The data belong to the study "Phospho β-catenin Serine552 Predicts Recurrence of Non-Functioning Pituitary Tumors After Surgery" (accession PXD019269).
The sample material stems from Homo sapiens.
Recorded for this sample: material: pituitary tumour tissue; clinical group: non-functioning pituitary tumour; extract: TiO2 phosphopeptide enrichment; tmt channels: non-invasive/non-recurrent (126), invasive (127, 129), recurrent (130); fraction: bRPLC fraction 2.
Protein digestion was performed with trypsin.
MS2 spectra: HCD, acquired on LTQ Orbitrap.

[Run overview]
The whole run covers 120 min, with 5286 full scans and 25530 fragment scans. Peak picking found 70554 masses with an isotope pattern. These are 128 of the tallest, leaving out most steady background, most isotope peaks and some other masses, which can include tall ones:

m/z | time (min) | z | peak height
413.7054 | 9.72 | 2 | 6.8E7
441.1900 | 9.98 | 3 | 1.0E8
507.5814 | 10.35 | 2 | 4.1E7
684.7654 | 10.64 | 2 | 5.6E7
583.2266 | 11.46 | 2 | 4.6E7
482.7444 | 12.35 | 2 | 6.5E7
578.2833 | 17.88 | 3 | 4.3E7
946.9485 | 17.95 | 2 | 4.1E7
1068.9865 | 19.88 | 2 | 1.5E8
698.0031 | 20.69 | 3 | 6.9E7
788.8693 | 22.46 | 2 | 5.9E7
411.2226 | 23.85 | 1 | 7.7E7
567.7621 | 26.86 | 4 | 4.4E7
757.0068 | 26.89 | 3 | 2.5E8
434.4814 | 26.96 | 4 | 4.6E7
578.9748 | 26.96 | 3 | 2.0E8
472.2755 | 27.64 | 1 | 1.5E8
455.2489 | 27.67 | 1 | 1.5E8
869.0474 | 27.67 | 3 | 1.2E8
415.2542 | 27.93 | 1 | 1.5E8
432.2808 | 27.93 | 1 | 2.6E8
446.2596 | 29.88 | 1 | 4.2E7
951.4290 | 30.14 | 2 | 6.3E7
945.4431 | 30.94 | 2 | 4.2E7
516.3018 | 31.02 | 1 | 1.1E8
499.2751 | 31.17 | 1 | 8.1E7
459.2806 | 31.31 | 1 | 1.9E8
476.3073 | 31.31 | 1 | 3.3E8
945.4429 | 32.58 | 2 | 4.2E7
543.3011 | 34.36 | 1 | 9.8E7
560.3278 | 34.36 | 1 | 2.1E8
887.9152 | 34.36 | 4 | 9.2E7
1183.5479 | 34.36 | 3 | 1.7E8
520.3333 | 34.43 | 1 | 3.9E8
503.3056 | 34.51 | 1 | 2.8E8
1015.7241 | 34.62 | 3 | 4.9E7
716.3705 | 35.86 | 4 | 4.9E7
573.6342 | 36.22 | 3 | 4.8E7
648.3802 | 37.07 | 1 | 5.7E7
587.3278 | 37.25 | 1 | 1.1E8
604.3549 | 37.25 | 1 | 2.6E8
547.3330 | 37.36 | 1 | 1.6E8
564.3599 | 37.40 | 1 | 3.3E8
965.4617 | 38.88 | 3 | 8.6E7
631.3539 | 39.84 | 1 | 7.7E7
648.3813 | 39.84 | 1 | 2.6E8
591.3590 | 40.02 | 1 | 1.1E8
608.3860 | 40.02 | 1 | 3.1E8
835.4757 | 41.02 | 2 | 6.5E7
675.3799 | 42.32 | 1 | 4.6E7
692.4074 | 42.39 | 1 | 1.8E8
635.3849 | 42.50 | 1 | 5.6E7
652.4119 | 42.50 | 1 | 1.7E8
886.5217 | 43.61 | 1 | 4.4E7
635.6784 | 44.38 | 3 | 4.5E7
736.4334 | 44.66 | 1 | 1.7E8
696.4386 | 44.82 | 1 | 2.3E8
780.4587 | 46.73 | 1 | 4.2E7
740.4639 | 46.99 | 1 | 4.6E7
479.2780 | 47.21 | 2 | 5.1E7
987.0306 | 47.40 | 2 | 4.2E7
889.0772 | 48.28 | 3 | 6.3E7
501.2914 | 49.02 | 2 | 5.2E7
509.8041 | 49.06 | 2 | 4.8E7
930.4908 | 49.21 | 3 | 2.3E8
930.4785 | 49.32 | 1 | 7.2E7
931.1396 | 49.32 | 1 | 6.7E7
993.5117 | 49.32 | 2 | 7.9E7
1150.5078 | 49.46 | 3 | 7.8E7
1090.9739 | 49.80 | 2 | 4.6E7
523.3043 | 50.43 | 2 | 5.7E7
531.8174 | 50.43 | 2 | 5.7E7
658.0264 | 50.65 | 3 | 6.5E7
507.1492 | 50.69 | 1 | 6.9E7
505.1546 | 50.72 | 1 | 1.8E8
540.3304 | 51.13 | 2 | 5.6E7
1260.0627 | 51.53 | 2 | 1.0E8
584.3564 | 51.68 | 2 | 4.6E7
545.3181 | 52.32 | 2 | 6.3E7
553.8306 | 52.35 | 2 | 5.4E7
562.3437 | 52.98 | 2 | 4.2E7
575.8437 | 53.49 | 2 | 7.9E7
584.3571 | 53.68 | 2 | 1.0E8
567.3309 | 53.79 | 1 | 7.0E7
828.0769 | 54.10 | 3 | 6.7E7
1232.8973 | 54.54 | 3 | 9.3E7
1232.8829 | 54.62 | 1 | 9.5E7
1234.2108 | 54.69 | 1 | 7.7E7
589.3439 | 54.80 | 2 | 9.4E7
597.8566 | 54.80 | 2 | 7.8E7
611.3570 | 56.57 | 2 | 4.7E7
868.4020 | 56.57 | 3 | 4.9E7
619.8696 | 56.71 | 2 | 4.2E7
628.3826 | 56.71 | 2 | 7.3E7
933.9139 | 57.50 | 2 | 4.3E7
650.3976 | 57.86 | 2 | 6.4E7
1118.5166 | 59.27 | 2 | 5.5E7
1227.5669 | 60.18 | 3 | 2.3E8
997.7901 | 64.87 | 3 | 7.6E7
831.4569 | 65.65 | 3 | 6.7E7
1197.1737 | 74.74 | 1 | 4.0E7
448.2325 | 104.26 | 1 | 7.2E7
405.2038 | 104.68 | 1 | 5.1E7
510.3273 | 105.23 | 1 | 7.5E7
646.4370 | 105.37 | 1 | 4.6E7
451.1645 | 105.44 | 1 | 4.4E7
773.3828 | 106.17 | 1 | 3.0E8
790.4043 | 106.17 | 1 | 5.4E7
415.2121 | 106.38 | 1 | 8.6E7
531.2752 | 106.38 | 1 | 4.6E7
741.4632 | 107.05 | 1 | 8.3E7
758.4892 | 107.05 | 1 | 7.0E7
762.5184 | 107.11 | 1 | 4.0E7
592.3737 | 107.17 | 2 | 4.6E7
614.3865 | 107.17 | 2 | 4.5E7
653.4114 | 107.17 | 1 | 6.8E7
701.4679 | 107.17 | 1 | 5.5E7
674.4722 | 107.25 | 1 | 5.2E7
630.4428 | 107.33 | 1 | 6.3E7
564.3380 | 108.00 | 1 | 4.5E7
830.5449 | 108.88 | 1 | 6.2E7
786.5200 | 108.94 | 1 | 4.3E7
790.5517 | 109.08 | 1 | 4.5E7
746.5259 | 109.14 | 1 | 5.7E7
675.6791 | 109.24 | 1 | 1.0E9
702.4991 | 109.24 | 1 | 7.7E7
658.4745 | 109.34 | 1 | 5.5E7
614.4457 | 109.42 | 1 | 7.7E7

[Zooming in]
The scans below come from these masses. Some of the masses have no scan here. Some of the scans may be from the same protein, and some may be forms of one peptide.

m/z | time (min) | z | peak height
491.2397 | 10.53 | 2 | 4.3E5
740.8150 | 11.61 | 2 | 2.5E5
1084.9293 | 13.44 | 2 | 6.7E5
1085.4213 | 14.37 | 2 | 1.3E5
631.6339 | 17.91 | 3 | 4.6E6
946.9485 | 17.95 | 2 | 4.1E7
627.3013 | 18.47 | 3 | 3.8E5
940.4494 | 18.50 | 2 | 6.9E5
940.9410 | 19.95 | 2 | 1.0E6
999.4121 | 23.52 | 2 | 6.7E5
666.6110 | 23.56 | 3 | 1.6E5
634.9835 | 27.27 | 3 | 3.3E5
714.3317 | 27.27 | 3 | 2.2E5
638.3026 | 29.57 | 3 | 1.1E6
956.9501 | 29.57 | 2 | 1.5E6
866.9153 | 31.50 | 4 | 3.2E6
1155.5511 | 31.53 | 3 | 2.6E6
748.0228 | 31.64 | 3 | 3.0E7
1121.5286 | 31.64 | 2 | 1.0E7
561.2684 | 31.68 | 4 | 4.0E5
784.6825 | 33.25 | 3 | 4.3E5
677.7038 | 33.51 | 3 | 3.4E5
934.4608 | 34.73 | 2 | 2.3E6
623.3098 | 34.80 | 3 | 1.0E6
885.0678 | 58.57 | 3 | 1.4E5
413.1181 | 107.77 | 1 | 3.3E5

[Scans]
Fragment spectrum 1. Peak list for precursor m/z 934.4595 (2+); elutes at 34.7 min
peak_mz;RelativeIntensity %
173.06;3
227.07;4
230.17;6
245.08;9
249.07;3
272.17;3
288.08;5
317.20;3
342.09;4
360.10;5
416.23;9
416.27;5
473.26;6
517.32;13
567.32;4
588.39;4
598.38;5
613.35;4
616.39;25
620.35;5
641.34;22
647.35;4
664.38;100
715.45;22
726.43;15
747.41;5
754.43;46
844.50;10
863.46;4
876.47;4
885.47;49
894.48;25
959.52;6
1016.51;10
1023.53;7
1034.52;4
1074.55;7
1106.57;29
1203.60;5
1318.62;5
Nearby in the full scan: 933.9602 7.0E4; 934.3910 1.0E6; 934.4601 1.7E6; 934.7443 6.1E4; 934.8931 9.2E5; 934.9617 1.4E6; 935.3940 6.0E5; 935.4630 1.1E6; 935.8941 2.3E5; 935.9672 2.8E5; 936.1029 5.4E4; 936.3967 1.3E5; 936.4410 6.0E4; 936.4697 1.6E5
Top hit: [TMT6plex]-GEGPAIPGDT[Phospho]PPPTPR (99%)
Protein: Liprin-alpha-3 (PPFIA3, O75145)
Marked peaks: 664.38 (y6), 885.47 (p-H3PO4^2), 754.43 (b6), 1106.57 (b10-H3PO4), 641.34 (b5), 726.43 (a6), 1016.51 (y10-H3PO4), 416.23 (b2), 1023.53 (b9), 230.17 (intact tag), 473.26 (b3), 747.41 (y7-H3PO4), 613.35 (a5), 567.32 (y5), 647.35 (y6-NH3), 272.17 (y2), 173.06 (internal-GD)

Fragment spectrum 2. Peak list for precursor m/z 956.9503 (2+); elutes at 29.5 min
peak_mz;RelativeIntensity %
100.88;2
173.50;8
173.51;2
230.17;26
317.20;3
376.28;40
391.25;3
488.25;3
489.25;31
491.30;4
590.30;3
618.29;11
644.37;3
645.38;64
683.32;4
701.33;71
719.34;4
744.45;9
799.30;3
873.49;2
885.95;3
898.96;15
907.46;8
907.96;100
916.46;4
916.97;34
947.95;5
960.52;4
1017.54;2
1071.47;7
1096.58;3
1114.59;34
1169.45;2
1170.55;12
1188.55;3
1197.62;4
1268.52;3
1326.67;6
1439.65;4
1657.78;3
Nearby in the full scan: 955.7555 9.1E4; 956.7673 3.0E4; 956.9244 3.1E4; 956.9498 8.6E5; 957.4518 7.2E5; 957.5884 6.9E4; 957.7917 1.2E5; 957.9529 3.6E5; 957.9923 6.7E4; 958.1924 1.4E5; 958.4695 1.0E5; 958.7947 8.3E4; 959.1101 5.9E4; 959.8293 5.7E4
Top hit: [TMT6plex]-SGDET[Phospho]PGSEVPGDK[TMT6plex] (99%)
Protein: Heterogeneous nuclear ribonucleoprotein U-like protein 2 (HNRNPUL2, Q1KMD3)
Marked peaks: 907.96 (p-H3PO4^2), 701.33 (b5-H3PO4), 645.38 (y4), 376.28 (y1), 1114.59 (y9), 489.25 (b3), 230.17 (intact tag), 1170.55 (b10-H3PO4), 618.29 (b4), 744.45 (y5), 1071.47 (b9-H3PO4), 1326.67 (y11-H3PO4), 947.95 (p-H2O^2), 1439.65 (b13-H3PO4), 960.52 (y7), 491.30 (y2), 1197.62 (y10-H3PO4), 317.20 (b1), 1096.58 (y9-H2O), 1268.52 (b10), 799.30 (b5), 590.30 (a4), 873.49 (y6), 1017.54 (y8), 1169.45 (b9)

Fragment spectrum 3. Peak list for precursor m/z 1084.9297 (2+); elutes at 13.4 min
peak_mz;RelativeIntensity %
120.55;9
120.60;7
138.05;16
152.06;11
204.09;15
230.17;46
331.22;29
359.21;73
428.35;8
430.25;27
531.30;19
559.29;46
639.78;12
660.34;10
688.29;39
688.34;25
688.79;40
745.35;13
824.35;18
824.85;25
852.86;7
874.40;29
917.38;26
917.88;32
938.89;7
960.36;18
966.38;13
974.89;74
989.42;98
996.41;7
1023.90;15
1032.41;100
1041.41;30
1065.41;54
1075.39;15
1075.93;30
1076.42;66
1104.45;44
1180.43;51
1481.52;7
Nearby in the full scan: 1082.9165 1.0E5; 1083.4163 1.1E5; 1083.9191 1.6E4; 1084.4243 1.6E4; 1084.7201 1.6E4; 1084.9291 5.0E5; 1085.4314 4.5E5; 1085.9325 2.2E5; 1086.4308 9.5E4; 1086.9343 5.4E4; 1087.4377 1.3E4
Top hit: [TMT6plex]-EAEEGEDDRDSANGEDDS (99%)
Protein: Heterogeneous nuclear ribonucleoproteins C1/C2 (HNRNPC, P07910)
Marked peaks: 1032.41 (b17^2), 989.42 (b7), 974.89 (b16^2), 359.21 (b1), 1076.42 (p-NH3^2), 1065.41 (y10), 1180.43 (y11), 230.17 (intact tag), 559.29 (b3), 1104.45 (b8), 688.79 (b10^2+i), 688.29 (b10^2), 917.88 (b15^2+i), 1075.93 (p-H2O^2), 331.22 (a1), 874.40 (b6), 430.25 (b2), 917.38 (b15^2), 824.85 (b13^2+i), 688.34 (b4), 531.30 (a3), 824.35 (b13^2), 1023.90 (b17-NH3^2), 966.38 (b16-NH3^2), 745.35 (b5), 660.34 (a4), 1481.52 (y14), 852.86 (b14^2)

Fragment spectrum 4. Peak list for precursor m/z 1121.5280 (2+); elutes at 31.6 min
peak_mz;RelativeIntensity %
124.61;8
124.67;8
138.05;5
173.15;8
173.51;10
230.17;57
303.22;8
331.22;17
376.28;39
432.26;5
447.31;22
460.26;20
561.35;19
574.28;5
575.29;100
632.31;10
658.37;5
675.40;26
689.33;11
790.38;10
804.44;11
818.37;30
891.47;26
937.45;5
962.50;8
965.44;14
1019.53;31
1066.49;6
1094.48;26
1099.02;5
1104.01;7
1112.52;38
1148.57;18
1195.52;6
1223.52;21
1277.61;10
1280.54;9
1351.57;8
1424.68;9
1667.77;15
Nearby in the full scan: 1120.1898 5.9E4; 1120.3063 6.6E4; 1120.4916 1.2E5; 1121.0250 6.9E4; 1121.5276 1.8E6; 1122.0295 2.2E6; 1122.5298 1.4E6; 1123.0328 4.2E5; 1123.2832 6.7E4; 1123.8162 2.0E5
Top hit: [TMT6plex]-TEDGGEFEEGASENNAK[TMT6plex] (99%)
Protein: 17S U2 SnRNP complex component HTATSF1 (HTATSF1, O43719)
Marked peaks: 575.29 (b3), 230.17 (intact tag), 376.28 (y1), 1112.52 (p-H2O^2), 1019.53 (y8), 818.37 (b6), 891.47 (y6), 1094.48 (b8), 675.40 (y4), 447.31 (y2), 1223.52 (b9), 460.26 (b2), 561.35 (y3), 1148.57 (y9), 331.22 (b1), 1667.77 (y14), 965.44 (b7), 804.44 (y5), 689.33 (b5), 1277.61 (y10), 790.38 (a6), 632.31 (b4), 1280.54 (b10), 1424.68 (y11), 1351.57 (b11), 303.22 (a1), 962.50 (y7), 1195.52 (a9), 1066.49 (a8), 937.45 (a7), 658.37 (y4-NH3), 432.26 (a2)

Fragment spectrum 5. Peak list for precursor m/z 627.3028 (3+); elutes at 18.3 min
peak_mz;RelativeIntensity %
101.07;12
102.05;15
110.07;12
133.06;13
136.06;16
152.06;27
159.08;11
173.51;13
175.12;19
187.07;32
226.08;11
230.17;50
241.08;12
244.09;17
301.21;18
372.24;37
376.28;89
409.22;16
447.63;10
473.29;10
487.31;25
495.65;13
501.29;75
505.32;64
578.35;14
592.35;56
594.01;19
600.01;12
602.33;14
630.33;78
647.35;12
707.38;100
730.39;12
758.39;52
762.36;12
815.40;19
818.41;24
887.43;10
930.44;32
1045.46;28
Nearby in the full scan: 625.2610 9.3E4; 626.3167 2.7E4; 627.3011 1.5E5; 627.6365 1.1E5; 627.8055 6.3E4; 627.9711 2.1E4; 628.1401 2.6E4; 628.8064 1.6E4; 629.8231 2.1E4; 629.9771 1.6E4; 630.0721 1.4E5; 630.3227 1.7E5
Top hit: [TMT6plex]-AAEEQGDDQDSEK[TMT6plex] (99%)
Protein: Heterogeneous nuclear ribonucleoprotein U-like protein 2 (HNRNPUL2, Q1KMD3)
Marked peaks: 707.38 (y4), 376.28 (y1), 630.33 (b4), 501.29 (b3), 505.32 (y2), 592.35 (y3), 758.39 (b5), 230.17 (intact tag), 372.24 (b2), 930.44 (b7), 1045.46 (b8), 487.31 (y2-H2O), 818.41 (y5-NH3), 815.40 (b6), 301.21 (b1), 244.09 (internal-DQ), 409.22 (y5-H2O^2), 102.05 (imm. E), 602.33 (a4), 730.39 (a5), 101.07 (imm. Q), 473.29 (a3)

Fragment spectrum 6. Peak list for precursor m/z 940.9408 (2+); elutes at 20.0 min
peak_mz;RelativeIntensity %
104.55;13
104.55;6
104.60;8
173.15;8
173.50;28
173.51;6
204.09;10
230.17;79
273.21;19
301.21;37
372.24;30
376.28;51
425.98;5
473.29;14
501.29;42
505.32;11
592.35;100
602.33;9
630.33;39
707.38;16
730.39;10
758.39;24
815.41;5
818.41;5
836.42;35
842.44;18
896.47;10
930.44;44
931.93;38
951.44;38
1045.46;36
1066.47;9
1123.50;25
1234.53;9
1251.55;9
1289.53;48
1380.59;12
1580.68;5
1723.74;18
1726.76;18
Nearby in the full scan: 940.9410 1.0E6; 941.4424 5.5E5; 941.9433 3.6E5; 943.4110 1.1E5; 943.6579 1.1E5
Compared with scan 5, the neutral mass is about 0.98 Da heavier. Recurring here: that scan's b5, b6, b7, b8, y1, y2, y3 and y4.
Top hit: [TMT6plex]-AAEEQGDDQ[Deamidated]DSEK[TMT6plex] (99%)
Protein: Heterogeneous nuclear ribonucleoprotein U-like protein 2 (HNRNPUL2, Q1KMD3)
Marked peaks: 592.35 (y3), 230.17 (intact tag), 376.28 (y1), 1289.53 (b10), 930.44 (b7), 501.29 (b3), 630.33 (b4), 931.93 (p-H2O^2), 951.44 (y6), 301.21 (b1), 1045.46 (b8), 836.42 (y5), 372.24 (b2), 1123.50 (y8), 758.39 (b5), 273.21 (a1), 707.38 (y4), 473.29 (a3), 1380.59 (y10), 505.32 (y2), 730.39 (a5), 602.33 (a4), 1251.55 (y9), 1066.47 (y7), 1234.53 (y9-NH3), 818.41 (y5-H2O), 815.41 (b6), 1580.68 (y12)

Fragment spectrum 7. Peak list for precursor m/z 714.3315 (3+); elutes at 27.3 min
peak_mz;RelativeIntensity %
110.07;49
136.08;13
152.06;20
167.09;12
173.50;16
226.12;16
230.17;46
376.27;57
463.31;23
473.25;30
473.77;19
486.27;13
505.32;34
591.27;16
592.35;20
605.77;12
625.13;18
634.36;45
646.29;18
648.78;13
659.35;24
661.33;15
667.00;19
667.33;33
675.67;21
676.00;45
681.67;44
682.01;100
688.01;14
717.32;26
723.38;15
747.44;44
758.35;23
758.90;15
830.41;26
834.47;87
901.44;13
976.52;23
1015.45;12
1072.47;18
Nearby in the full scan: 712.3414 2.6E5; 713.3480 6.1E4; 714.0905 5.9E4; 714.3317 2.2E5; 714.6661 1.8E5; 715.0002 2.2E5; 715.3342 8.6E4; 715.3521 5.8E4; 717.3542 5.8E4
Top hit: [TMT6plex]-AGDTS[Phospho]DQEGHSLEEK[TMT6plex] (65%) / [TMT6plex]-AGDT[Phospho]SDQEGHSLEEK[TMT6plex] (30%)
These differ only in where the modification sits.
Protein: ETS-related transcription factor Elf-4 (ELF4, Q99607)
Marked peaks (first sequence): 834.47 (y5), 376.27 (y1), 110.07 (imm. H), 230.17 (intact tag), 634.36 (y3), 681.67 (p-H3PO4^3), 747.44 (y4), 505.32 (y2), 473.25 (b3), 758.35 (b6-H3PO4), 1072.47 (b9-H3PO4), 486.27 (y6^2), 648.78 (b11-H3PO4^2), 1015.45 (b8-H3PO4)

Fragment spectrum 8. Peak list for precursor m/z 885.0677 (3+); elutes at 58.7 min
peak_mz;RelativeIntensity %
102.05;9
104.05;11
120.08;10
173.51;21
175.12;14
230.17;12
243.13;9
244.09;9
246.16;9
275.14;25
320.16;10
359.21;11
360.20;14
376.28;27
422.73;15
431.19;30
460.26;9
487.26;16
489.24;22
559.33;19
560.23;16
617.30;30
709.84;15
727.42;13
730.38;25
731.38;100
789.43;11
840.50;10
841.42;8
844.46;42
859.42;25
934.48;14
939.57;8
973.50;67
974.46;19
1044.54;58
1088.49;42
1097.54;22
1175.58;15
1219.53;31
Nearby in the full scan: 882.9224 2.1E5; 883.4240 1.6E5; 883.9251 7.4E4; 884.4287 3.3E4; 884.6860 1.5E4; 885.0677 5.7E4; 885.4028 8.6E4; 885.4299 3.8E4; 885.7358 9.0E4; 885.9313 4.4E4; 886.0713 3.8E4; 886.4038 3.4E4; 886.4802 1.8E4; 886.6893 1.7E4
Top hit: [TMT6plex]-ETVGDLEAM[Oxidation]NEMNDELQENAR (50%) / [TMT6plex]-ETVGDLEAMNEM[Oxidation]NDELQENAR (45%)
These differ only in where the modification sits.
Protein: Dynactin subunit 1 (DCTN1, Q14203)
Marked peaks (first sequence): 731.38 (b5), 973.50 (b7), 1044.54 (b8), 844.46 (b6), 1088.49 (y9), 1219.53 (y10), 617.30 (y5), 859.42 (y7), 730.38 (y6), 489.24 (y4), 974.46 (y8), 559.33 (b3), 360.20 (y3), 175.12 (y1), 230.17 (intact tag), 359.21 (b1), 104.05 (imm. M), 102.05 (imm. E), 246.16 (y2), 244.09 (internal-NE), 460.26 (b2), 243.13 (internal-LE), 841.42 (y7-H2O)

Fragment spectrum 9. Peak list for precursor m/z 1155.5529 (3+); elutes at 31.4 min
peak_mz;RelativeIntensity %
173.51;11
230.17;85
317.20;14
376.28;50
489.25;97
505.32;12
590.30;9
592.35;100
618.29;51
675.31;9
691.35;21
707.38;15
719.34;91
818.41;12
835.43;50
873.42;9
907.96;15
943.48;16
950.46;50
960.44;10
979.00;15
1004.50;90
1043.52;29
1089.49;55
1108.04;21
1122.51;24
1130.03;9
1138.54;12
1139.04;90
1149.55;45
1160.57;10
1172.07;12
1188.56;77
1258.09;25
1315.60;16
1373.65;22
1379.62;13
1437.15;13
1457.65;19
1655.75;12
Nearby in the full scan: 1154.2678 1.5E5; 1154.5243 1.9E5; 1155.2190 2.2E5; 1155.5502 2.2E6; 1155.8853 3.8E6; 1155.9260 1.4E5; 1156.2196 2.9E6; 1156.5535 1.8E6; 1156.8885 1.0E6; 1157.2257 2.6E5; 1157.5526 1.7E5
Relative to scan 5, the neutral mass is about 1584.75 Da heavier. The peaks in common include that scan's y1, y2, y3 and y4.
Top hit: [TMT6plex]-SGDETPGSEVPGDK[TMT6plex]AAEEQGDDQDSEK[TMT6plex] (99%)
Protein: Heterogeneous nuclear ribonucleoprotein U-like protein 2 (HNRNPUL2, Q1KMD3)
Marked peaks: 592.35 (y3), 489.25 (b3), 719.34 (b5), 1139.04 (y17^2), 1004.50 (y14^2), 230.17 (intact tag), 1188.56 (b10), 1089.49 (b9), 618.29 (b4), 376.28 (y1), 950.46 (y6), 835.43 (y5), 1149.55 (p-H2O^3), 1043.52 (b17^2), 1258.09 (b21^2), 1122.51 (y8), 1373.65 (y22^2), 1108.04 (b18^2), 691.35 (a5), 1457.65 (b13), 943.48 (b15^2), 1315.60 (b22^2), 979.00 (b16^2), 907.96 (b14^2), 707.38 (y4), 317.20 (b1), 1379.62 (y10), 1437.15 (b24^2), 505.32 (y2), 818.41 (y5-NH3), 1172.07 (b19^2), 960.44 (b8), 1160.57 (a10), 873.42 (b7), 590.30 (a4)

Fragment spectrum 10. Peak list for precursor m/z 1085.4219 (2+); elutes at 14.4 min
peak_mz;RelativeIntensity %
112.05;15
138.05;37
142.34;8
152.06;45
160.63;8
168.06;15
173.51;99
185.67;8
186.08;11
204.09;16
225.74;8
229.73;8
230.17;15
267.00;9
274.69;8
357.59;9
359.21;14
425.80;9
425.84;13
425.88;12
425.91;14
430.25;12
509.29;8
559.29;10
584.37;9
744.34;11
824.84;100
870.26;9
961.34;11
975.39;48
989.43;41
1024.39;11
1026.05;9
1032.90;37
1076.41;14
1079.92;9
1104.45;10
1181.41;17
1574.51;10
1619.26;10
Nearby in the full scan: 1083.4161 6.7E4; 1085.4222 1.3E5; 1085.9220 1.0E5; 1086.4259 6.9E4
Compared with scan 3, this peptide measures about 0.98 Da heavier. Shared peaks include scan 3's b1, b2, b3, b7 and b8. Moved by the same mass, divided by the ion's charge: that scan's b13^2 to 824.84, b16^2 to 975.39, b17^2 to 1032.90, y11 to 1181.41.
Top hit: [TMT6plex]-EAEEGEDDRDSAN[Deamidated]GEDDS (85%)
Protein: Heterogeneous nuclear ribonucleoproteins C1/C2 (HNRNPC, P07910)
Marked peaks: 824.84 (b13^2), 975.39 (b16^2), 989.43 (b7), 1032.90 (b17^2), 1181.41 (y11), 230.17 (intact tag), 1076.41 (p-H2O^2), 359.21 (b1), 430.25 (b2), 1024.39 (b17-NH3^2), 559.29 (b3), 1104.45 (b8)

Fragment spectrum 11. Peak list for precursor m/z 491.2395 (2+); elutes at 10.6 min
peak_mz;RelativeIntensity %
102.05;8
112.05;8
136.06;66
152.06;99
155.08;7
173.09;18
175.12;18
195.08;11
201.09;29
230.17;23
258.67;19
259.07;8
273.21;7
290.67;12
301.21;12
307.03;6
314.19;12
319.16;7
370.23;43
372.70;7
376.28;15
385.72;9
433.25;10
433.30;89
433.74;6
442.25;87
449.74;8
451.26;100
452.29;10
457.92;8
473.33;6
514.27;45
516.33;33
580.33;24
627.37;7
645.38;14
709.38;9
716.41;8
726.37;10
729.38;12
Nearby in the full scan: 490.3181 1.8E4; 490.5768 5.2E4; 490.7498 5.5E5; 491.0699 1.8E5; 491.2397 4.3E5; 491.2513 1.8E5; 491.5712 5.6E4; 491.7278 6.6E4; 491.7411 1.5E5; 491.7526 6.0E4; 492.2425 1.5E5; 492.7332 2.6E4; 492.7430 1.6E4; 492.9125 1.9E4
Top hit: [TMT6plex]-AS[Phospho]PGANR (98%)
Protein: DnaJ homolog subfamily C member 30, mitochondrial (DNAJC30, Q96LL9)
Marked peaks: 442.25 (p-H3PO4^2), 514.27 (y5), 370.23 (b2-H3PO4), 230.17 (intact tag), 175.12 (y1), 301.21 (b1), 709.38 (b6-H3PO4), 273.21 (a1)

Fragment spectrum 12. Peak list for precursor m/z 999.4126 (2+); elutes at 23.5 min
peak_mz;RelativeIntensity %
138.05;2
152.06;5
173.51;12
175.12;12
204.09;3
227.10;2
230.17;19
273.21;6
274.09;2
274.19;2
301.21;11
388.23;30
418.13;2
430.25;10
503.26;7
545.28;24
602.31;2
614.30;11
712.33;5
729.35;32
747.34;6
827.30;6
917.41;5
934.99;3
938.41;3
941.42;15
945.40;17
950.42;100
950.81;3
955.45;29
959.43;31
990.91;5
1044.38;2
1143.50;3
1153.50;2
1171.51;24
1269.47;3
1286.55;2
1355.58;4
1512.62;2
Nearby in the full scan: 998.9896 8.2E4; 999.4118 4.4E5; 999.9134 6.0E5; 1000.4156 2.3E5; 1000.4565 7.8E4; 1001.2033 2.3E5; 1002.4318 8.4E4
Top hit: [TMT6plex]-AEDS[Phospho]DSEPEPEDNVR (95%)
Protein: 5'-3' exoribonuclease 2 (XRN2, Q9H0D6)
Marked peaks: 950.42 (p-H3PO4^2), 729.35 (y6), 388.23 (y3), 955.45 (y8), 545.28 (b3), 1171.51 (y10), 230.17 (intact tag), 945.40 (b7-H3PO4), 175.12 (y1), 301.21 (b1), 614.30 (b4-H3PO4), 430.25 (b2), 503.26 (y4), 273.21 (a1), 827.30 (b5), 990.91 (p-NH3^2), 712.33 (y6-NH3), 1355.58 (y12-H3PO4), 938.41 (y8-NH3), 1269.47 (b9), 1286.55 (y11), 1153.50 (y10-H2O), 274.19 (y2), 1512.62 (b12-H3PO4), 227.10 (internal-EP)

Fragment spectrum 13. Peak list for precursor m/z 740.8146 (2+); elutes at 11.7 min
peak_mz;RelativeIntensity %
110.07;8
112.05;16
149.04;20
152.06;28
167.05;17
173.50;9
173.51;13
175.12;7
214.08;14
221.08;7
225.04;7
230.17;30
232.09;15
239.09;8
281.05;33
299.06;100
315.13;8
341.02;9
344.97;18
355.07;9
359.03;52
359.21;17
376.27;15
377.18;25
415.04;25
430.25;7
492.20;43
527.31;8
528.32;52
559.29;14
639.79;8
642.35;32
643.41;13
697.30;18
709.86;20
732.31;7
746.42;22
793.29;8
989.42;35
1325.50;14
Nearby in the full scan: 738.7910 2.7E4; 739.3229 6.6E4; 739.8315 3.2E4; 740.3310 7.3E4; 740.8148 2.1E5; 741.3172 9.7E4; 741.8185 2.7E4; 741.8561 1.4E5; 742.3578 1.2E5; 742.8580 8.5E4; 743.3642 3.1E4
Against scan 3, this peptide measures about 688.23 Da lighter. Shared peaks include that scan's b1, b2, b3 and b7. Shifted by that mass: that scan's y10 to 377.18 (y3 here), y11 to 492.20 (y4 here), y14 to 793.29 (y7 here).
Top hit: [TMT6plex]-EAEEGEDDRDS (99%)
Protein: Heterogeneous nuclear ribonucleoproteins C1/C2 (HNRNPC, P07910) (or a close relative)
Marked peaks: 492.20 (y4), 989.42 (b7), 230.17 (intact tag), 377.18 (y3), 359.21 (b1), 559.29 (b3), 793.29 (y7), 430.25 (b2)

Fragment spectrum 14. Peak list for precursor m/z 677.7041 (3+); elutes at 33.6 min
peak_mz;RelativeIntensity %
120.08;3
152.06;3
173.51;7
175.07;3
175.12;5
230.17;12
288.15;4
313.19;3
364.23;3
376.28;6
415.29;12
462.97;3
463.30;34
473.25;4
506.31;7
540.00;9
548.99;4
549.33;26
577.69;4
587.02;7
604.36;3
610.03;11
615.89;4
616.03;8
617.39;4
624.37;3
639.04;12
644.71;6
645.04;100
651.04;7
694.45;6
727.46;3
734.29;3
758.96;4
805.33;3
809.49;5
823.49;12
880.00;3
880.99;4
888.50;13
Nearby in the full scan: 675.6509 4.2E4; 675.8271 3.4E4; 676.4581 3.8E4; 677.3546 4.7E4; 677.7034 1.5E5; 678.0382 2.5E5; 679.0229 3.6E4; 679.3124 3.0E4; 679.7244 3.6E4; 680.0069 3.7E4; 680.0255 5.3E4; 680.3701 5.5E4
Top hit: [TMT6plex]-K[TMT6plex]LNK[TMT6plex]TDEEIS[Phospho]S (80%) / [TMT6plex]-K[TMT6plex]LNK[TMT6plex]TDEEISS[Phospho] (10%)
These differ only in where the modification sits.
Protein: Syntaxin-binding protein 1 (STXBP1, P61764)
Marked peaks (first sequence): 645.04 (p-H3PO4^3), 230.17 (intact tag), 823.49 (b8^2), 694.45 (b6^2), 758.96 (b7^2), 288.15 (y3-H3PO4), 175.07 (y2-H3PO4)

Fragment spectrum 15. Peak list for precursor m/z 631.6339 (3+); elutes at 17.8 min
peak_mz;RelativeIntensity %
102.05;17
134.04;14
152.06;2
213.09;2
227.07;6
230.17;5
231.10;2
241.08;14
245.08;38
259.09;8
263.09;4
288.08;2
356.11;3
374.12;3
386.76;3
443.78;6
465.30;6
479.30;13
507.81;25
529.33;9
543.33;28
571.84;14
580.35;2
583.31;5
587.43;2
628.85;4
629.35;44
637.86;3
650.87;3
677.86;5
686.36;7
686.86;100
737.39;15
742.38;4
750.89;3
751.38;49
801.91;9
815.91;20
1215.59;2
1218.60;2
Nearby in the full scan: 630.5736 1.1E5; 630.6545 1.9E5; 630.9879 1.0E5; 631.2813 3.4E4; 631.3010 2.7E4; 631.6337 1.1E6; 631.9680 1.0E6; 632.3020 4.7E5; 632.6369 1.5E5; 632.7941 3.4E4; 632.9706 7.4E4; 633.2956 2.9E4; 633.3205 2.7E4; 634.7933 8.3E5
Top hit: [TMT6plex]-K[TMT6plex]GQGGAGAGDDEEED (99%)
Protein: Small ribosomal subunit protein uS4 (RPS9, P46781)
Marked peaks: 686.86 (b11^2), 751.38 (b12^2), 629.35 (b10^2), 245.08 (y2-H2O), 543.33 (b8^2), 507.81 (b7^2), 815.91 (b13^2), 102.05 (imm. E), 571.84 (b9^2), 134.04 (y1), 241.08 (internal-EE-H2O), 479.30 (b6^2), 259.09 (internal-EE), 443.78 (b5^2), 230.17 (intact tag), 677.86 (b11-H2O^2), 263.09 (y2), 742.38 (b12-H2O^2), 386.76 (b3^2), 374.12 (y3-H2O), 288.08 (internal-GDD), 231.10 (internal-EE-CO), 587.43 (b1)

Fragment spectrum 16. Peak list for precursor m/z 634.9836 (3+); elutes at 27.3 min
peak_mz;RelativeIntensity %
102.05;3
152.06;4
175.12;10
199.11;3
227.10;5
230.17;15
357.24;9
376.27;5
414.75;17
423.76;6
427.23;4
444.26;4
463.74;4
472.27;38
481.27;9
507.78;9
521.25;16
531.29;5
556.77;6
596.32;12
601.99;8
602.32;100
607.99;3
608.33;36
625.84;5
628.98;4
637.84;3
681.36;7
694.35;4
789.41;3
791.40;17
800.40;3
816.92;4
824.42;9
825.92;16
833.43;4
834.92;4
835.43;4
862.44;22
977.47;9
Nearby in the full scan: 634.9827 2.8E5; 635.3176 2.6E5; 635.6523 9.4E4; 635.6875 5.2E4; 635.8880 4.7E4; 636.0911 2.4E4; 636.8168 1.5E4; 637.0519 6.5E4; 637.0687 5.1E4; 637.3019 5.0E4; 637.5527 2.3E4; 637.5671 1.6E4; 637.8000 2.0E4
Top hit: [TMT6plex]-K[TMT6plex]GS[Phospho]DDAPYSPTAR (99%)
Protein: Lysine-specific demethylase PHF2 (PHF2, O75151)
Marked peaks: 602.32 (p-H3PO4^3), 472.27 (b5-H3PO4^2), 862.44 (y8), 414.75 (b4-H3PO4^2), 791.40 (y7), 521.25 (b5^2), 230.17 (intact tag), 175.12 (y1), 977.47 (y9), 357.24 (b3-H3PO4^2), 507.78 (b6-H3PO4^2), 681.36 (b9-H3PO4^2), 556.77 (b6^2), 531.29 (y5), 427.23 (y4-NH3), 444.26 (y4), 628.98 (p-H2O^3), 694.35 (y6), 463.74 (b4^2), 637.84 (b8-H3PO4^2), 199.11 (internal-PT)

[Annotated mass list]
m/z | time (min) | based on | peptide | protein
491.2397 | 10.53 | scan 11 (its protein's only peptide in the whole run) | [TMT6plex]-AS[Phospho]PGANR | DNAJC30 (rests on one peptide)
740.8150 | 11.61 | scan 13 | [TMT6plex]-EAEEGEDDRDS | HNRNPC (or a close relative)
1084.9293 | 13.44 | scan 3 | [TMT6plex]-EAEEGEDDRDSANGEDDS | HNRNPC
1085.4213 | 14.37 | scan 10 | [TMT6plex]-EAEEGEDDRDSAN[Deamidated]GEDDS | HNRNPC
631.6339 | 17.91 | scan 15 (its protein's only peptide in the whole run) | [TMT6plex]-K[TMT6plex]GQGGAGAGDDEEED | RPS9 (rests on one peptide)
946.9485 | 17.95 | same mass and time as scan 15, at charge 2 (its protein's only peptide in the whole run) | [TMT6plex]-K[TMT6plex]GQGGAGAGDDEEED | RPS9 (rests on one peptide)
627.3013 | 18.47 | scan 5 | [TMT6plex]-AAEEQGDDQDSEK[TMT6plex] | HNRNPUL2
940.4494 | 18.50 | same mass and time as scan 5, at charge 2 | [TMT6plex]-AAEEQGDDQDSEK[TMT6plex] | HNRNPUL2
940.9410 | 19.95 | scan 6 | [TMT6plex]-AAEEQGDDQ[Deamidated]DSEK[TMT6plex] | HNRNPUL2
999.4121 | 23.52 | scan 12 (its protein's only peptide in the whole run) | [TMT6plex]-AEDS[Phospho]DSEPEPEDNVR | XRN2 (rests on one peptide)
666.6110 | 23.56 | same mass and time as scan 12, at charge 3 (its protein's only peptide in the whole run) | [TMT6plex]-AEDS[Phospho]DSEPEPEDNVR | XRN2 (rests on one peptide)
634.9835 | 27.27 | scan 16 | [TMT6plex]-K[TMT6plex]GS[Phospho]DDAPYSPTAR | PHF2
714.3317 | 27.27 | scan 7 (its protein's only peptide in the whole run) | [TMT6plex]-AGDTS[Phospho]DQEGHSLEEK[TMT6plex] (site uncertain) | ELF4 (rests on one peptide)
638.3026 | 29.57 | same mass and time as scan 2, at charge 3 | [TMT6plex]-SGDET[Phospho]PGSEVPGDK[TMT6plex] | HNRNPUL2
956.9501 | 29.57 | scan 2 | [TMT6plex]-SGDET[Phospho]PGSEVPGDK[TMT6plex] | HNRNPUL2
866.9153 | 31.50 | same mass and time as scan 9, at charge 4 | [TMT6plex]-SGDETPGSEVPGDK[TMT6plex]AAEEQGDDQDSEK[TMT6plex] | HNRNPUL2
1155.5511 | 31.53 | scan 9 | [TMT6plex]-SGDETPGSEVPGDK[TMT6plex]AAEEQGDDQDSEK[TMT6plex] | HNRNPUL2
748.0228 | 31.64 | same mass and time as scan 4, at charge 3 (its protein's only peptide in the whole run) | [TMT6plex]-TEDGGEFEEGASENNAK[TMT6plex] | HTATSF1 (rests on one peptide)
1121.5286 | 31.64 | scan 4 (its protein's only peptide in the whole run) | [TMT6plex]-TEDGGEFEEGASENNAK[TMT6plex] | HTATSF1 (rests on one peptide)
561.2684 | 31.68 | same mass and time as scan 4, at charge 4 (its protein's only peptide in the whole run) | [TMT6plex]-TEDGGEFEEGASENNAK[TMT6plex] | HTATSF1 (rests on one peptide)
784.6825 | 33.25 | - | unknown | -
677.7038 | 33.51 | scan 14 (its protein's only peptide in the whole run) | [TMT6plex]-K[TMT6plex]LNK[TMT6plex]TDEEIS[Phospho]S (site uncertain) | STXBP1 (rests on one peptide)
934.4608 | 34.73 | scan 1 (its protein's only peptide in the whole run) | [TMT6plex]-GEGPAIPGDT[Phospho]PPPTPR | PPFIA3 (rests on one peptide)
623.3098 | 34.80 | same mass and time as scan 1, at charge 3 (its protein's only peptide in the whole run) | [TMT6plex]-GEGPAIPGDT[Phospho]PPPTPR | PPFIA3 (rests on one peptide)
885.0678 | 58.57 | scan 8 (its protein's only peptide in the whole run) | [TMT6plex]-ETVGDLEAM[Oxidation]NEMNDELQENAR (site uncertain) | DCTN1 (rests on one peptide)
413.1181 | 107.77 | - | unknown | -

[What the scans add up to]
- Scans 2, 5, 6 and 9: 3 peptides of Heterogeneous nuclear ribonucleoprotein U-like protein 2 (HNRNPUL2, Q1KMD3). These scans cover residues 161-187 of its 747 residues.
- Scans 3, 10 and 13: 2 peptides of Heterogeneous nuclear ribonucleoproteins C1/C2 (HNRNPC, P07910). These scans cover residues 289-306 of its 306 residues. 1 of the peptides could also come from a close relative.